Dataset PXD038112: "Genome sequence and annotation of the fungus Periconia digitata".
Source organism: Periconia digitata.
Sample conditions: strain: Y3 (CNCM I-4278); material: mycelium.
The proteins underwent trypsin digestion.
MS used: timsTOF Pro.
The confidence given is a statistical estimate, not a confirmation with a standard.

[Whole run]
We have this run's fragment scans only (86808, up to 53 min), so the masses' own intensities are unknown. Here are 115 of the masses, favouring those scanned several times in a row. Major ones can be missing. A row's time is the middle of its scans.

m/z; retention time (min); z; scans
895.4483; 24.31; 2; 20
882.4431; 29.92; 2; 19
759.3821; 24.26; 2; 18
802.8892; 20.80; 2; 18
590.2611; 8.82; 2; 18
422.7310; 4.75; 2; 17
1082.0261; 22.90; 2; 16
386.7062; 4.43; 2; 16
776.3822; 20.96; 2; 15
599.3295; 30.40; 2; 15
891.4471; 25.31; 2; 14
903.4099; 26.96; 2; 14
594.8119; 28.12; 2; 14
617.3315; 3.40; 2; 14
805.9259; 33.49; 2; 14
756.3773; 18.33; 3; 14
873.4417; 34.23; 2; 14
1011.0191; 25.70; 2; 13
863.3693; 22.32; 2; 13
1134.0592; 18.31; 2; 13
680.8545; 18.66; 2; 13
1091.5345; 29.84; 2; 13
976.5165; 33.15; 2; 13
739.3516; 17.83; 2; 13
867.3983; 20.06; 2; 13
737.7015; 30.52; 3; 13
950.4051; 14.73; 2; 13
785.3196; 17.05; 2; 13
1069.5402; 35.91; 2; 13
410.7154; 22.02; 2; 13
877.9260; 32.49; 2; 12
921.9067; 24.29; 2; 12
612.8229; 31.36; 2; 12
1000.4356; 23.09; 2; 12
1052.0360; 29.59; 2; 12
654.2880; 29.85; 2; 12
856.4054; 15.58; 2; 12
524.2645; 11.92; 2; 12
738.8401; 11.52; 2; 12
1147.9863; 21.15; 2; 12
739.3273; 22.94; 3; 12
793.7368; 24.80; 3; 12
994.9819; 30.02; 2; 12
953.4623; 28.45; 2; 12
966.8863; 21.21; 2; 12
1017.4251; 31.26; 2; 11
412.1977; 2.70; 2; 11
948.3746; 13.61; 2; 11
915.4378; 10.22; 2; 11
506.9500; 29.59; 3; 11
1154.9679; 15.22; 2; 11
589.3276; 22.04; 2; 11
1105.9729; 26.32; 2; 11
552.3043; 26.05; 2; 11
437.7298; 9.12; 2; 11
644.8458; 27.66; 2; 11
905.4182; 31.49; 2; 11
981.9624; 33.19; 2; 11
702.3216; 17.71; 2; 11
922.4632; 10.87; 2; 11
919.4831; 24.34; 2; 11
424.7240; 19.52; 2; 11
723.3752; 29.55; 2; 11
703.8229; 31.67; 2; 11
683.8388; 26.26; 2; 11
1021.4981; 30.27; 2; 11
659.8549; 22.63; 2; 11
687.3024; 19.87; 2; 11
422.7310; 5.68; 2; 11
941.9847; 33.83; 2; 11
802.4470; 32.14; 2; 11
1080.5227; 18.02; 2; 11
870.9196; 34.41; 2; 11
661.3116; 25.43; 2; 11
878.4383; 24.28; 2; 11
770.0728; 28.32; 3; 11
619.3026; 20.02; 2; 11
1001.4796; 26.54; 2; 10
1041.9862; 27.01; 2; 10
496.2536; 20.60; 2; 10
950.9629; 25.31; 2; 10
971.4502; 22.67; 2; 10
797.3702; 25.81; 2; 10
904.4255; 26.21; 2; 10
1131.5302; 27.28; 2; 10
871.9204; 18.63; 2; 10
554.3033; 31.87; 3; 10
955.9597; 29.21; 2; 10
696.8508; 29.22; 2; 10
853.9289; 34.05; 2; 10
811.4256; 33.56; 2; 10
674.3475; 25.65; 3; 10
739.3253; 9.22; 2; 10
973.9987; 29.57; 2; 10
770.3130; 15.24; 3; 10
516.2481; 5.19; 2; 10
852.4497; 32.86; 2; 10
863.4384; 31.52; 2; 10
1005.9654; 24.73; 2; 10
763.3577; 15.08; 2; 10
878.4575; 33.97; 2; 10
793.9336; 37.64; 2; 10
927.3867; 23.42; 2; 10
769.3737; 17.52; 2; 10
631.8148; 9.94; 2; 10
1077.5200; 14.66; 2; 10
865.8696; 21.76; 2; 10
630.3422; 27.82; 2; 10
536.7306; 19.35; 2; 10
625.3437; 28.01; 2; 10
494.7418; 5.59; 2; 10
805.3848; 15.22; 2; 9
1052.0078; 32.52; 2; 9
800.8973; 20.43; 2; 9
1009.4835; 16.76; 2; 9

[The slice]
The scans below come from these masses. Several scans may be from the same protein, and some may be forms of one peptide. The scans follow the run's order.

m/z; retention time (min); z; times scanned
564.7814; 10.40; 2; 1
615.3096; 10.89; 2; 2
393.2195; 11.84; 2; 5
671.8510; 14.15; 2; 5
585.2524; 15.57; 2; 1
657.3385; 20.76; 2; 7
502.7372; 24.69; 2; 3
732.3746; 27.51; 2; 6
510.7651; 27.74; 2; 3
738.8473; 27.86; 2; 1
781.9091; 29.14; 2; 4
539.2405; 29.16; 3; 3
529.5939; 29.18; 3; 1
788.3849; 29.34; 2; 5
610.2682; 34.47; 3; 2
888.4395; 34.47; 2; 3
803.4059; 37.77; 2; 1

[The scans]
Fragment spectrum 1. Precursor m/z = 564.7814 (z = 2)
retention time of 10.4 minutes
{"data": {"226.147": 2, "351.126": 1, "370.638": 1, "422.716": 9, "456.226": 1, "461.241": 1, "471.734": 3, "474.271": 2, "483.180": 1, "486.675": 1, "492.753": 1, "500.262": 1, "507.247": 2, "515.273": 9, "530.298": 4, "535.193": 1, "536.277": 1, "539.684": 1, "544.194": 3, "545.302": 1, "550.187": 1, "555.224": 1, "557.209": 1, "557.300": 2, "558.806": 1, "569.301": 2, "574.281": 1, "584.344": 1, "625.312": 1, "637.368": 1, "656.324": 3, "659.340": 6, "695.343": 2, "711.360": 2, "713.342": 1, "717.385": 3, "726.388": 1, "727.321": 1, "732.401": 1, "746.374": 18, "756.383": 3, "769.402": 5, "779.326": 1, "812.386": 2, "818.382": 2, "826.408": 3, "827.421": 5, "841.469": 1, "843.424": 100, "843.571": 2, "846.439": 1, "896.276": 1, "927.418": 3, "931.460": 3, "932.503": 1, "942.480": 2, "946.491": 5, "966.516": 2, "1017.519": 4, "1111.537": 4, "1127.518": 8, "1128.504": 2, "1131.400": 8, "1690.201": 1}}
Explained peaks: y4 530.298, y5 659.340, y6 746.374, y7 843.424, y8 942.480, y9(2+) 536.277, b7 727.321, y7-17 826.408
Top candidate: GEVPSEQQVR 99%

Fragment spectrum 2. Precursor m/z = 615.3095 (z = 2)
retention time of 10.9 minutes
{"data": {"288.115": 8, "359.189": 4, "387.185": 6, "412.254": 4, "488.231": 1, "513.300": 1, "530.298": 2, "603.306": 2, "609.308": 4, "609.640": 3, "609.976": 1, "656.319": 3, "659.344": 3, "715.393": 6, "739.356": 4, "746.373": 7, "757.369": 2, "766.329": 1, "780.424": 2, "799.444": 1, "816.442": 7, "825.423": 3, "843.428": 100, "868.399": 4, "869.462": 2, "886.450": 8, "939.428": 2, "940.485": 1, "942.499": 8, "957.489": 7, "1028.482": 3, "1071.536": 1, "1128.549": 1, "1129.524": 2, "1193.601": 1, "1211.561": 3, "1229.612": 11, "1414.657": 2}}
Relative to scan 1, the neutral mass is about 101.06 Da heavier. Recurring here: that scan's y4, y5, y6, y7 and y8.
Explained peaks: y4 530.298, y5 659.344, y6 746.373, y7 843.428, y8 942.499, y9 1071.536, y10 1128.549, b3 288.115, b4 387.185, y7-18 825.423, a4 359.189, precursor 1229.612
Top candidate: TGEVPSEQQVR 99%

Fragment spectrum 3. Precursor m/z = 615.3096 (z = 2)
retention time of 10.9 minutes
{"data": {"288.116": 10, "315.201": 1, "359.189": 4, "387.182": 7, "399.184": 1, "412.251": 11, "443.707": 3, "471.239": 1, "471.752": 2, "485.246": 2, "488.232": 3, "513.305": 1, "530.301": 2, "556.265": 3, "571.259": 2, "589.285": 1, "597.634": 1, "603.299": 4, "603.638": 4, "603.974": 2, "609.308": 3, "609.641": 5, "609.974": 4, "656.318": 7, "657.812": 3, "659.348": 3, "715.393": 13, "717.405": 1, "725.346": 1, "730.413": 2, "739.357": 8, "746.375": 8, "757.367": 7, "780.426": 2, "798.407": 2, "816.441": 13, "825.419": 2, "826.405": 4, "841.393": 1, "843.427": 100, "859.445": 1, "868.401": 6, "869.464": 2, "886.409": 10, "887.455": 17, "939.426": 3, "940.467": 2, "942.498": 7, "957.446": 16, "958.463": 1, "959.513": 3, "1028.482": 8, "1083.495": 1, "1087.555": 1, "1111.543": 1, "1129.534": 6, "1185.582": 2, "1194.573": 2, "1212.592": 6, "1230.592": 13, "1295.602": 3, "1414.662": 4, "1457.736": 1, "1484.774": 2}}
Same precursor as scan 2 and at about the same time. Recurring here: that scan's b3, b4, y4, y5, y6, y7 and y8.
Explained peaks: y4 530.301, y5 659.348, y6 746.375, y7 843.427, y8 942.498, y8(2+) 471.752, b3 288.116, b4 387.182, b6 571.259, y7-18 825.419, y7-17 826.405, y10-17 1111.543, y10-17(2+) 556.265, a4 359.189
Top candidate: TGEVPSEQQVR 99%

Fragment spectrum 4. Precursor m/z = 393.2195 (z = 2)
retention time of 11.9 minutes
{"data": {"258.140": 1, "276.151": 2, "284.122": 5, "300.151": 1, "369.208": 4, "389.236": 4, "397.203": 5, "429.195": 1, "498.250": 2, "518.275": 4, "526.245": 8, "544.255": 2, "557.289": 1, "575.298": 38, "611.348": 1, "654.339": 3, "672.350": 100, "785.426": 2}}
Explained peaks: y2 276.151, y3 389.236, y4 518.275, y5 575.298, y6 672.350, b4 397.203, y2-18 258.140, y5-18 557.289, y6-18 654.339, a4 369.208, precursor 785.426, int. PGE 284.122, int. GEI 300.151, int. GEIE 429.195, int. PGEIE 526.245
Top candidate: LPGEIEK 95%

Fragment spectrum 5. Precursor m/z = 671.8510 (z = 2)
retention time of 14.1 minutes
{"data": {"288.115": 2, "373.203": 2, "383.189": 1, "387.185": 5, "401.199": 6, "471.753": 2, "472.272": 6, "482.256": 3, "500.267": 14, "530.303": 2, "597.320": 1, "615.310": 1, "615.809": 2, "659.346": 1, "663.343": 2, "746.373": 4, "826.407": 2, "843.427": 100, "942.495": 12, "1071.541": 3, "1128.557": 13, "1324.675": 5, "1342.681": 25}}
Compared with scan 3, the neutral mass is about 113.08 Da heavier. Shared peaks include scan 3's y4, y5, y6, y7, y8 and y8(2+). Moved by the same mass: that scan's b3 to 401.199 (b4 here), b4 to 500.267 (b5 here).
Explained peaks: y4 530.303, y5 659.346, y6 746.373, y7 843.427, y8 942.495, y8(2+) 471.753, y9 1071.541, y10 1128.557, y11(2+) 615.310, b4 401.199, b5 500.267, b6 597.320, y7-17 826.407, b4-18 383.189, b5-18 482.256, a4 373.203, a5 472.272, precursor-17(2+) 663.343, precursor 1342.681, int. TGE 288.115, int. TGEV 387.185, y11(2+)+i 615.809
Top candidate: LTGEVPSEQQVR 99%

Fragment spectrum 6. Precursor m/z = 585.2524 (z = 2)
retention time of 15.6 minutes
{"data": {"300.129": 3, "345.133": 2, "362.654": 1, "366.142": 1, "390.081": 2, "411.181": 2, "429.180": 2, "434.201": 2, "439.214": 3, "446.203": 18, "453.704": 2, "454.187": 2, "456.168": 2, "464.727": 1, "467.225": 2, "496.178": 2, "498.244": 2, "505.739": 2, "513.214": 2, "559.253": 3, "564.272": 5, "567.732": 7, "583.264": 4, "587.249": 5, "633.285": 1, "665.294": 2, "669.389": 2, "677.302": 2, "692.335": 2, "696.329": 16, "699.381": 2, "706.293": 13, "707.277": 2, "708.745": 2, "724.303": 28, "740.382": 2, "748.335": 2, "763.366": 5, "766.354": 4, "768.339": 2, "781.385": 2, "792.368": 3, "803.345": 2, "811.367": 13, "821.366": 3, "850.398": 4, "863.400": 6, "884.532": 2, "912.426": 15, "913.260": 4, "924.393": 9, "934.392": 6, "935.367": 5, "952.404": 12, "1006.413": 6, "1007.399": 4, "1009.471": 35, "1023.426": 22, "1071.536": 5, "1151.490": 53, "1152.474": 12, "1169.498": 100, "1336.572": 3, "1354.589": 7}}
Explained peaks: y4 446.203, y5 583.264, y7 811.367, y8 912.426, y9 1009.471, b5 587.249, b6 724.303, b6(2+) 362.654, b7 821.366, b7(2+) 411.181, b8 952.404, b9 1023.426, y4-17 429.180, b6-18 706.293, b7-18 803.345, b8-18 934.392, a5 559.253, precursor 1169.498, int. TDLH 467.225, int. PTDLH 564.272
Top candidate: C[+57.0215]PTDLHPMAQ 99%

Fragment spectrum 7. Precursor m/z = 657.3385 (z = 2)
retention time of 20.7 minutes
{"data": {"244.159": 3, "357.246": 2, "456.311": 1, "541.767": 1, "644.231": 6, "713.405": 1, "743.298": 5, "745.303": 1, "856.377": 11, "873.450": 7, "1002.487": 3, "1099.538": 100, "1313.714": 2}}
Explained peaks: y2 244.159, y3 357.246, y4 456.311, y6 713.405, y7 873.450, y8 1002.487, y9 1099.538, y9-17(2+) 541.767, int. PEC[+57.0215]QE 644.231, int. PEC[+57.0215]QEV 743.298
Top candidate: TIPEC[+57.0215]QEVLPK 99%

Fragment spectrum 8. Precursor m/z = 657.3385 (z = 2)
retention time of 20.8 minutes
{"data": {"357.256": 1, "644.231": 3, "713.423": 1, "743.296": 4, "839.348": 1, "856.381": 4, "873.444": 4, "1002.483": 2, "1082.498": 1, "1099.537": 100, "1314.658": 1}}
Same precursor as scan 7 and at about the same time. Shared peaks include scan 7's y7, y8 and y9.
Explained peaks: y6 713.423, y7 873.444, y8 1002.483, y9 1099.537, y9-17 1082.498, int. PEC[+57.0215]QE 644.231, int. PEC[+57.0215]QEV 743.296
Top candidate: TIPEC[+57.0215]QEVLPK 99%

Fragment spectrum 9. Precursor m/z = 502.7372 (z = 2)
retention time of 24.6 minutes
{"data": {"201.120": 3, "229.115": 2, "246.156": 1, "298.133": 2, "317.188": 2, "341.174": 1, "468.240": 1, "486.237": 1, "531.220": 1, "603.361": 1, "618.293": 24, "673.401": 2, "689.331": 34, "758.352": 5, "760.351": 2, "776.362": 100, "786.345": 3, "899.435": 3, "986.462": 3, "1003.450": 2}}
Explained peaks: y2 246.156, y3 317.188, y5 618.293, y6 689.331, y7 776.362, b2 229.115, y4-17 486.237, y7-18 758.352, b3-18 298.133, a2 201.120
Top candidate: DLSADWAAR 99%

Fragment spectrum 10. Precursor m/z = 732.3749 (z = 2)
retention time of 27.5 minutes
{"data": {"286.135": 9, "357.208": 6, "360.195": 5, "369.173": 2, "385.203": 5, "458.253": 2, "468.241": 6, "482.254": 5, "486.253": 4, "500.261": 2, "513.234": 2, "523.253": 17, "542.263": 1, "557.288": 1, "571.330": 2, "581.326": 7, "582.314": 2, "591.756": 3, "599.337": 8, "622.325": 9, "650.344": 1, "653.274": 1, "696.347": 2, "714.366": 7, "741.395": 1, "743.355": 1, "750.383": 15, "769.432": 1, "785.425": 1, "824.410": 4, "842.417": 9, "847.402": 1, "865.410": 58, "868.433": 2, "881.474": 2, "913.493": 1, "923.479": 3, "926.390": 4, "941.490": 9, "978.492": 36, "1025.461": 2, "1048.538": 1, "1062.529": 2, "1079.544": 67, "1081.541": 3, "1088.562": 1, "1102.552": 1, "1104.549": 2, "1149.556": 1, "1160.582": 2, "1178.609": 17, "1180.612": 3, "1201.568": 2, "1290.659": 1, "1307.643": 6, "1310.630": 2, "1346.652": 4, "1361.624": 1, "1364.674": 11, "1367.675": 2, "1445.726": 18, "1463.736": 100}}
Explained peaks: y4 360.195, y5 523.253, y6 622.325, y7 750.383, y8 865.410, y9 978.492, y10 1079.544, y11 1178.609, y12 1307.643, y13 1364.674, b3 286.135, b4 385.203, b5 486.253, b6 599.337, b7 714.366, b8 842.417, b9 941.490, b10 1104.549, y8-18 847.402, y10-17 1062.529, y11-18 1160.582, y13-18 1346.652, b5-18 468.241, b6-18 581.326, b7-18 696.347, b8-18 824.410, b9-18 923.479, b12-17 1201.568, a4 357.208, a9 913.493, precursor 1463.736
Top candidate: VGEVTLDQVYGGAR 99%

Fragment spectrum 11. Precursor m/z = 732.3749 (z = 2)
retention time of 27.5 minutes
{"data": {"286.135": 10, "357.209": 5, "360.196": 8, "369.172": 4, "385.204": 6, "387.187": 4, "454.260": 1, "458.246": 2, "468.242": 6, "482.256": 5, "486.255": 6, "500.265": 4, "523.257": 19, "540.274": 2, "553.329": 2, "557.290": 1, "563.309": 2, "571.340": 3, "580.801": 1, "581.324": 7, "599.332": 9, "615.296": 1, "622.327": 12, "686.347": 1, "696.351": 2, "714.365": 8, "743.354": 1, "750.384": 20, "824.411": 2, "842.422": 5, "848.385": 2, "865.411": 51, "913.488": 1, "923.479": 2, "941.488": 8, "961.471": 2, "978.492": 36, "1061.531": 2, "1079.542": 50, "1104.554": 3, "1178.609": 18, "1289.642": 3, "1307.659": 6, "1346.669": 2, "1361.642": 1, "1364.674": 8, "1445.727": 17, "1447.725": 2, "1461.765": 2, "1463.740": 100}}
The same precursor as scan 10 and at about the same time. Recurring here: that scan's y6, y7, y8, y9, y10, y11, y12 and y13.
Explained peaks: y4 360.196, y5 523.257, y6 622.327, y7 750.384, y8 865.411, y9 978.492, y10 1079.542, y10(2+) 540.274, y11 1178.609, y12 1307.659, y13 1364.674, b3 286.135, b4 385.204, b5 486.255, b6 599.332, b7 714.365, b8 842.422, b9 941.488, b10 1104.554, b13 1289.642, y8-17 848.385, y9-17 961.471, y10-18 1061.531, y11-18(2+) 580.801, y13-18 1346.669, b5-18 468.242, b6-18 581.324, b7-18 696.351, b8-18 824.411, b9-18 923.479, a4 357.209, a6 571.340, a9 913.488, precursor 1463.740, int. GEVT 387.187
Top candidate: VGEVTLDQVYGGAR 99%

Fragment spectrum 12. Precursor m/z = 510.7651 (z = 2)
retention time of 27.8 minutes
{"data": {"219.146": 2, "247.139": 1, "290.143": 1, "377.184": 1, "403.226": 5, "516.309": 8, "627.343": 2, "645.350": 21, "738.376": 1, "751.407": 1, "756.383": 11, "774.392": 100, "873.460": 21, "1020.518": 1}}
Explained peaks: y2 290.143, y3 403.226, y4 516.309, y5 645.350, y6 774.392, y7 873.460, b2 247.139, y5-18 627.343, y6-18 756.383, a2 219.146
Top candidate: FVEELIDR 99%

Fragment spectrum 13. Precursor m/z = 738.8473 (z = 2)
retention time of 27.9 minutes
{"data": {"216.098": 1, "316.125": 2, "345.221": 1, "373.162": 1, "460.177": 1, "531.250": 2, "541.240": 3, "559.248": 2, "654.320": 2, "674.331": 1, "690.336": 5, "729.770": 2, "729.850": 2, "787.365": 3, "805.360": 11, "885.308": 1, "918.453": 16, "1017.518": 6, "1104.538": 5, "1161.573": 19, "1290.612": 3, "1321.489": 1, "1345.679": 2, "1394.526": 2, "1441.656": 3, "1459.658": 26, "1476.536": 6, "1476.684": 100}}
Explained peaks: y3 345.221, y6 690.336, y7 805.360, y8 918.453, y9 1017.518, y10 1104.538, y11 1161.573, y12 1290.612, b2 316.125, b4 460.177, b5 559.248, b7 787.365, b5-18 541.240, b6-18 654.320, a5 531.250, precursor-18(2+) 729.850, precursor 1476.684
Top candidate: WEGSVLDSEEGIR 99%

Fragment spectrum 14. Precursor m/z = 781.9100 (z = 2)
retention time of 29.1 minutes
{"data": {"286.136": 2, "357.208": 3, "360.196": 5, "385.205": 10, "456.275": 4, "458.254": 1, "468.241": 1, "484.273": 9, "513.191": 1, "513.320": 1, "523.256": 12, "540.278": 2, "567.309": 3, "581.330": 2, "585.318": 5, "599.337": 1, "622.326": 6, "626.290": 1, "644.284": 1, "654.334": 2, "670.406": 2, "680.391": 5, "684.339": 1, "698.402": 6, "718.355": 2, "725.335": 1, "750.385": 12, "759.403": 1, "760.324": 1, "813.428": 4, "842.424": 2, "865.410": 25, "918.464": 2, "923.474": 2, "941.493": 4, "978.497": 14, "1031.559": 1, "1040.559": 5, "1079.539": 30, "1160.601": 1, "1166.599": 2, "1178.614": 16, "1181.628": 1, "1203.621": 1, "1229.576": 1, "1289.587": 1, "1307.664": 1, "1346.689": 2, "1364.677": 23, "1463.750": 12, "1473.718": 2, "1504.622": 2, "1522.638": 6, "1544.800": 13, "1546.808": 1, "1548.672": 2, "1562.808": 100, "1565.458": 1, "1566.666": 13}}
Compared with scan 10, the neutral mass is about 99.07 Da heavier. The peaks in common include scan 10's y6, y7, y8, y9, y10, y11, y12 and y13. Shifted by that mass: that scan's b3 to 385.205 (b4 here), b4 to 484.273 (b5 here), b5 to 585.318 (b6 here), b6 to 698.402 (b7 here), b7 to 813.428 (b8 here).
Explained peaks: y4 360.196, y5 523.256, y6 622.326, y7 750.385, y8 865.410, y9 978.497, y10 1079.539, y10(2+) 540.278, y11 1178.614, y12 1307.664, y12(2+) 654.334, y13 1364.677, y14 1463.750, b4 385.205, b5 484.273, b6 585.318, b7 698.402, b8 813.428, b9 941.493, b10 1040.559, b11 1203.621, y11-18 1160.601, y13-18 1346.689, b6-18 567.309, b7-18 680.391, b9-18 923.474, a7 670.406, precursor 1562.808, int. VGE 286.136
Top candidate: VVGEVTLDQVYGGAR 99%

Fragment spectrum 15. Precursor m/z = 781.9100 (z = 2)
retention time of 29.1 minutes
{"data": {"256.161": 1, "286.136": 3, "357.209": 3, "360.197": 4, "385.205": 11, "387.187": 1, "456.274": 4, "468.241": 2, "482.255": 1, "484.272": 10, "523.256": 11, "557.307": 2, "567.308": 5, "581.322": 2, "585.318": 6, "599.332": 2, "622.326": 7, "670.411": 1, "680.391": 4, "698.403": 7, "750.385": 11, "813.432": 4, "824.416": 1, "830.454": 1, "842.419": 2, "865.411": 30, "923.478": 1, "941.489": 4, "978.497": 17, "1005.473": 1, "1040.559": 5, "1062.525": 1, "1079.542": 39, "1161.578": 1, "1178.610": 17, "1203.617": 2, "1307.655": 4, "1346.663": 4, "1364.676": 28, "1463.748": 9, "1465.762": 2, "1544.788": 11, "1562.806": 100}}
The same precursor as scan 14 and at about the same time. The peaks in common include scan 14's y7, y8, y9, y10, y11, y12, y13 and y14.
Explained peaks: y4 360.197, y5 523.256, y6 622.326, y7 750.385, y8 865.411, y9 978.497, y10 1079.542, y11 1178.610, y12 1307.655, y13 1364.676, y14 1463.748, b3 256.161, b4 385.205, b5 484.272, b6 585.318, b7 698.403, b8 813.432, b9 941.489, b10 1040.559, b11 1203.617, y10-17 1062.525, y11-17 1161.578, y13-18 1346.663, b6-18 567.308, b7-18 680.391, b9-18 923.478, a4 357.209, a7 670.411, precursor 1562.806, int. VGE 286.136, int. GEVT 387.187
Top candidate: VVGEVTLDQVYGGAR 99%

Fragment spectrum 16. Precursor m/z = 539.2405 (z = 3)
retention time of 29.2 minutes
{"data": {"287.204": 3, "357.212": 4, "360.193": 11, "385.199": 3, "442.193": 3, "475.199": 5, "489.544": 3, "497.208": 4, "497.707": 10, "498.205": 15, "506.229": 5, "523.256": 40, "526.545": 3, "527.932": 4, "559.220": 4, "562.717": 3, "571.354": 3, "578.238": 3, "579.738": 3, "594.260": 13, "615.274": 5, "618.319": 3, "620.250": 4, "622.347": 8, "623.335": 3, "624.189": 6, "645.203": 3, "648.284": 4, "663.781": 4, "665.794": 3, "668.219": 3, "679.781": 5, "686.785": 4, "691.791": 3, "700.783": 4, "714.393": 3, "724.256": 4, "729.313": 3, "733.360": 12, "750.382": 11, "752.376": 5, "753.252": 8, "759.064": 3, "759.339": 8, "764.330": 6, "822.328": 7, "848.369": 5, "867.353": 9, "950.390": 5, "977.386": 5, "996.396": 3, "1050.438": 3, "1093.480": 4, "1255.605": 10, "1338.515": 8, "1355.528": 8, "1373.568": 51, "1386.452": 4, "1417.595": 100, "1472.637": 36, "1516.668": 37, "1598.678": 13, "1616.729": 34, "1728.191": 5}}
Explained peaks: none
Top candidate: not identified

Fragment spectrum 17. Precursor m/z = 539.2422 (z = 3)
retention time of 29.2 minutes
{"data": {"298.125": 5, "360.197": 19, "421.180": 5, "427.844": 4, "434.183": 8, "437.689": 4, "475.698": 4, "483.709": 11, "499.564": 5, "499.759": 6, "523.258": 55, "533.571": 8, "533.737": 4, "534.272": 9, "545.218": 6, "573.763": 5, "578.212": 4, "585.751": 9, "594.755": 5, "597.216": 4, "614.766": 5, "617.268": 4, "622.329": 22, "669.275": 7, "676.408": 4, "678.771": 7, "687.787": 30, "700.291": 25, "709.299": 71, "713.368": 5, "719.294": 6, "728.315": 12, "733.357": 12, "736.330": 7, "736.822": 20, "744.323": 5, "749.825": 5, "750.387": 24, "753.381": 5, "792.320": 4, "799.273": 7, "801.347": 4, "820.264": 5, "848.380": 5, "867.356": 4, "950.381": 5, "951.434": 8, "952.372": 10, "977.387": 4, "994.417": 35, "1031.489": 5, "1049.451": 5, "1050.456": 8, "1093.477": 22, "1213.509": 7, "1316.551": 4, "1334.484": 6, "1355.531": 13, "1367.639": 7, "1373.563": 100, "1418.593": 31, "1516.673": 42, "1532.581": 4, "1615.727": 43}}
Explained peaks: y4 360.197, y5 523.258, y6 622.329, y7 750.387, y13(2+) 709.299, y14 1516.673, b9 994.417, b10 1093.477, y7-17 733.357, y8-17 848.380, y13-18(2+) 700.291, y14-18(2+) 749.825, b9-17 977.387, precursor-17(3+) 533.571, precursor 1615.727
Top candidate: VVGEVTLDQVYGGAR with an iron(III) ion in place of three protons (+52.911 Da); the site is not settled 40%; alternatively none of these 60%

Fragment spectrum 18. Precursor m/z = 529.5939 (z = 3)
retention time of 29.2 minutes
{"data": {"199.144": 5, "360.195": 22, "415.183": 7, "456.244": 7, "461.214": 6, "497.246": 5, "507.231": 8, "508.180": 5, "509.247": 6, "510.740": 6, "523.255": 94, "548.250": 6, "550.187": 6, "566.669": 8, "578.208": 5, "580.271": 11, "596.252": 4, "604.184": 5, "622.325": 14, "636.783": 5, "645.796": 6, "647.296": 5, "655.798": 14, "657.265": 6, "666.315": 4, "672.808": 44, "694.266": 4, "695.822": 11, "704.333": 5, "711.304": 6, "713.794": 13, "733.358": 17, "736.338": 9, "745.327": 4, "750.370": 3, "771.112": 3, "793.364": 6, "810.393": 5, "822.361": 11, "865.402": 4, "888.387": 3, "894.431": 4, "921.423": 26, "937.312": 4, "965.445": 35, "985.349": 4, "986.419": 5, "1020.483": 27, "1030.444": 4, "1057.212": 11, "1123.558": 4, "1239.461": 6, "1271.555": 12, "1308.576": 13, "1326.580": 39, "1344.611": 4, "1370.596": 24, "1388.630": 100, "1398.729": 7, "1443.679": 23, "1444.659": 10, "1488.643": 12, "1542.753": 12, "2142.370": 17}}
Explained peaks: y4 360.195, y5 523.255, y6 622.325, y7 750.370, y8 865.402, y12(2+) 666.315, y13 1388.630, b2 199.144, b9 965.445, y7-17 733.358, y13-18 1370.596, int. LDQV 456.244
Top candidate: VVGEVTLDQVYGGAR with an aluminium ion in place of three protons (+23.958 Da) (unlocalised) 40%; alternatively none of these 60%

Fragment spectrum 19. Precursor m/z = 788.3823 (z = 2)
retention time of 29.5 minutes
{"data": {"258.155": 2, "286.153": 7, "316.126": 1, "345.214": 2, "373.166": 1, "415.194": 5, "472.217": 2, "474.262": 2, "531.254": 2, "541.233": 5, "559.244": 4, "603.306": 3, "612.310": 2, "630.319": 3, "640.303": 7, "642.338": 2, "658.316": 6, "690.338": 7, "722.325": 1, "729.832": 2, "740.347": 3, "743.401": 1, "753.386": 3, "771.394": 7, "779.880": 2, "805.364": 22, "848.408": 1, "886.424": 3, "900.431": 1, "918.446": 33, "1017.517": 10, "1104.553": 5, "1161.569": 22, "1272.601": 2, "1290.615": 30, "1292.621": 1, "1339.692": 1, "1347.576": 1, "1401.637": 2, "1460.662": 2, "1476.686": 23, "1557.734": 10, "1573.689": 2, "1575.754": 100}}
Compared with scan 13, this peptide measures about 99.07 Da heavier. Shared peaks include scan 13's y6, y7, y8, y9, y10, y11 and y12. Shifted by that mass: scan 13's b2 to 415.194 (b3 here), b4 to 559.244 (b5 here), b5 to 658.316 (b6 here), b7 to 886.424 (b8 here).
Explained peaks: y4 474.262, y5 603.306, y6 690.338, y7 805.364, y8 918.446, y9 1017.517, y10 1104.553, y11 1161.569, y12 1290.615, y13 1476.686, b2 286.153, b3 415.194, b4 472.217, b5 559.244, b6 658.316, b7 771.394, b8 886.424, b13 1401.637, y8-18 900.431, y12-18 1272.601, b5-18 541.233, b6-18 640.303, b7-18 753.386, a2 258.155, a5 531.254, a6 630.319, a7 743.401, precursor 1575.754, int. WE 316.126
Top candidate: VWEGSVLDSEEGIR 99%

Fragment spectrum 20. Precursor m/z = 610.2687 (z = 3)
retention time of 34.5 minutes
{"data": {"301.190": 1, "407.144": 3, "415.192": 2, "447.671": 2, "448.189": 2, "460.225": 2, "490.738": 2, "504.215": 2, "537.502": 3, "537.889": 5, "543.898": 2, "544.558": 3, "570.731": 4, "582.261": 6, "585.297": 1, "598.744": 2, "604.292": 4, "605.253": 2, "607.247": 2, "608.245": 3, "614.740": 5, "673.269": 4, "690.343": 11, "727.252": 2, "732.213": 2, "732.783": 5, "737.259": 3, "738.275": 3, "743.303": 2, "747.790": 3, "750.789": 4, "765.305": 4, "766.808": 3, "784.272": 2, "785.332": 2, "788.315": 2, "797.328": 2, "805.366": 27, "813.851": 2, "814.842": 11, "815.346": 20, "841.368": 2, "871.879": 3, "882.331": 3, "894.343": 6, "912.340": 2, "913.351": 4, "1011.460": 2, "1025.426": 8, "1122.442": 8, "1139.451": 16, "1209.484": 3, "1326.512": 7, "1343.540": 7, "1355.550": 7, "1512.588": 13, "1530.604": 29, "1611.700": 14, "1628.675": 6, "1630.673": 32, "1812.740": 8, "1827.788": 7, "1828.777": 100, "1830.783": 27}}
Explained peaks: y6 690.343, y7 805.366, y12 1343.540, y13(2+) 765.305, y14 1628.675, y14(2+) 814.842, b10 1139.451, b12 1355.550, y5-18 585.297, y12-17 1326.512, y13-17 1512.588, y14(2+)+i 815.346
Top candidate: SLVWEGSVLDSEEGIR + an iron(III) ion in place of three protons (+52.911 Da) (site open) 40%; alternatively none of these 60%

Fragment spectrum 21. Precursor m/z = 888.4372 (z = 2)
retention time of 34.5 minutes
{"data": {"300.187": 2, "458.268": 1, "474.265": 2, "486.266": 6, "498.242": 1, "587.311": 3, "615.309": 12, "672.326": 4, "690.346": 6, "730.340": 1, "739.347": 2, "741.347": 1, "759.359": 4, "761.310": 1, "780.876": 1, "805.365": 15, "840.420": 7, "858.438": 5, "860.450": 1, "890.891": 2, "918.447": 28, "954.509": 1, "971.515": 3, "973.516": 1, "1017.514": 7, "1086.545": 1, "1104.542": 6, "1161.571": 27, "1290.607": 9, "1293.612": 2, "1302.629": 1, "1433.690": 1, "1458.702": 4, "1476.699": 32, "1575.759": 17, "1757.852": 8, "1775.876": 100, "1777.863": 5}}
Relative to scan 19, the neutral mass is about 200.11 Da heavier. Shared peaks include that scan's y6, y7, y8, y9, y10, y11, y12 and y13. Shifted by that mass: that scan's b2 to 486.266 (b4 here), b3 to 615.309 (b5 here), b4 to 672.326 (b6 here), b5 to 759.359 (b7 here), b6 to 858.438 (b8 here).
Explained peaks: y4 474.265, y6 690.346, y7 805.365, y8 918.447, y9 1017.514, y10 1104.542, y11 1161.571, y12 1290.607, y13 1476.699, y14 1575.759, b3 300.187, b4 486.266, b5 615.309, b6 672.326, b7 759.359, b8 858.438, b9 971.515, b10 1086.545, b12 1302.629, y13-18 1458.702, y13-17(2+) 730.340, b7-18 741.347, b8-18 840.420, precursor 1775.876
Top candidate: SLVWEGSVLDSEEGIR 99%

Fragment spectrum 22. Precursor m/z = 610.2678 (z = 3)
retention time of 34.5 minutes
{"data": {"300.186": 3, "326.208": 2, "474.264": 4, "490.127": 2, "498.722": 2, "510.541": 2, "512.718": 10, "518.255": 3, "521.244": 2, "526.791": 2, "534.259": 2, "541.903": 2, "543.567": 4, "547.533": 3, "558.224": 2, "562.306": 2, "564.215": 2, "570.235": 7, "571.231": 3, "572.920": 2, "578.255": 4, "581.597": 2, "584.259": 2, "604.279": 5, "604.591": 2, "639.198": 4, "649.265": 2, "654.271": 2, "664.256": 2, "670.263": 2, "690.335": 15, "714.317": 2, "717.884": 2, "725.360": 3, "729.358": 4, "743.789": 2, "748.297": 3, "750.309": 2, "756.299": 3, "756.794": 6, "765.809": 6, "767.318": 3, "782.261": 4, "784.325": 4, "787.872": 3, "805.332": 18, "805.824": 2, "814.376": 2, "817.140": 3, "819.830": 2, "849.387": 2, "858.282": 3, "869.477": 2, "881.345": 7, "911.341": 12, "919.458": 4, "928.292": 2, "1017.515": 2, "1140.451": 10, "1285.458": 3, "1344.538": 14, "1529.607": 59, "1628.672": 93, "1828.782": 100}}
Explained peaks: none
Top candidate: no peptide assigned

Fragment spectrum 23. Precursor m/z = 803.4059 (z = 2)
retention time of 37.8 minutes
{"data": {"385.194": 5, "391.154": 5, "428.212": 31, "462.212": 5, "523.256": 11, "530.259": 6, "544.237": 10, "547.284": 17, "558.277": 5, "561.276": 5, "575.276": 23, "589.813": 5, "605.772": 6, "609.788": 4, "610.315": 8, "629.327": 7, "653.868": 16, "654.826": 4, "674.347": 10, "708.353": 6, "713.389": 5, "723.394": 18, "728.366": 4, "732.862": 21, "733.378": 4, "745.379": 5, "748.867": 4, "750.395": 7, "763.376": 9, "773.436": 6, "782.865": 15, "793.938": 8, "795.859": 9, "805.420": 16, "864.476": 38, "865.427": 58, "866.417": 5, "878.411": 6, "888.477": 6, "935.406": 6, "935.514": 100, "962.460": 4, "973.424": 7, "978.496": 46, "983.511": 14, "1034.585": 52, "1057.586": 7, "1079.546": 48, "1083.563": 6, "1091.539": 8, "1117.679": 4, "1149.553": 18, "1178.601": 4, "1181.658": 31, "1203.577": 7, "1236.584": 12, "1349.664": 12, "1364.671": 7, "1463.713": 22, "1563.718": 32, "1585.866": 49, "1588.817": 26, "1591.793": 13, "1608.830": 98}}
Relative to scan 14, the neutral mass is about 42.99 Da heavier. Shared peaks include that scan's y5, y7, y8, y9, y10, y11 and y13. Shifted by that mass: scan 14's b10 to 1083.563.
Explained peaks: y5 523.256, y7 750.395, y8 865.427, y9 978.496, y10 1079.546, y11 1178.601, y11(2+) 589.813, y13 1364.671, b4 428.212, b10 1083.563, b6-18 610.315, b7-18 723.394
Top candidate: [+43.0058]-VVGEVTLDQVYGGAR 75%; alternatively none of these 25%

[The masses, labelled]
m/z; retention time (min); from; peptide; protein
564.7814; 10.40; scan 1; GEVPSEQQVR; Citrate synthase (A0A9W4UB99)
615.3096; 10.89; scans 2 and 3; TGEVPSEQQVR; Citrate synthase (A0A9W4UB99)
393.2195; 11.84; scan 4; LPGEIEK; Citrate synthase (A0A9W4UB99)
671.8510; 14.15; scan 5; LTGEVPSEQQVR; Citrate synthase (A0A9W4UB99)
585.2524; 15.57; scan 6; C[+57.0215]PTDLHPMAQ; Citrate synthase (A0A9W4UB99)
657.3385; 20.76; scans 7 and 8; TIPEC[+57.0215]QEVLPK; Citrate synthase (A0A9W4UB99)
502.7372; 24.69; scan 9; DLSADWAAR; Citrate synthase (A0A9W4UB99)
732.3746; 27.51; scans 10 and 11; VGEVTLDQVYGGAR; Citrate synthase (A0A9W4UB99)
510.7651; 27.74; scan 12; FVEELIDR; Citrate synthase (A0A9W4UB99)
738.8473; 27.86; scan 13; WEGSVLDSEEGIR; Citrate synthase (A0A9W4UB99)
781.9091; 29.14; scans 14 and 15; VVGEVTLDQVYGGAR; Citrate synthase (A0A9W4UB99)
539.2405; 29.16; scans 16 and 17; VVGEVTLDQVYGGAR plus an iron(III) ion in place of three protons (+52.911 Da), site not determined (only a guess); Citrate synthase (A0A9W4UB99), if the peptide is right
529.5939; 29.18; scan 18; VVGEVTLDQVYGGAR with an aluminium ion in place of three protons (+23.958 Da); the site is not settled (only a guess); Citrate synthase (A0A9W4UB99), if the peptide is right
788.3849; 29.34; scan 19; VWEGSVLDSEEGIR; Citrate synthase (A0A9W4UB99)
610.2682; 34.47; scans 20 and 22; SLVWEGSVLDSEEGIR plus an iron(III) ion in place of three protons (+52.911 Da), site not determined (only a guess); Citrate synthase (A0A9W4UB99), if the peptide is right
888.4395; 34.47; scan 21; SLVWEGSVLDSEEGIR; Citrate synthase (A0A9W4UB99)
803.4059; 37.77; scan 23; [+43.0058]-VVGEVTLDQVYGGAR (uncertain); Citrate synthase (A0A9W4UB99), if the peptide is right

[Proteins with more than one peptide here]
- Scans 1, 2, 3, 4, 5, 6, 7, 8, 9, 10, 11, 12, 13, 14, 15, 19 and 21: 13 peptides of Citrate synthase (PDIGIT_LOCUS4129, A0A9W4UB99). These scans cover residues 45-51, 63-77, 81-96, 101-111, 128-148 and 154-171 of its 469 residues. Scans 17, 18, 20 and 23 may belong here too.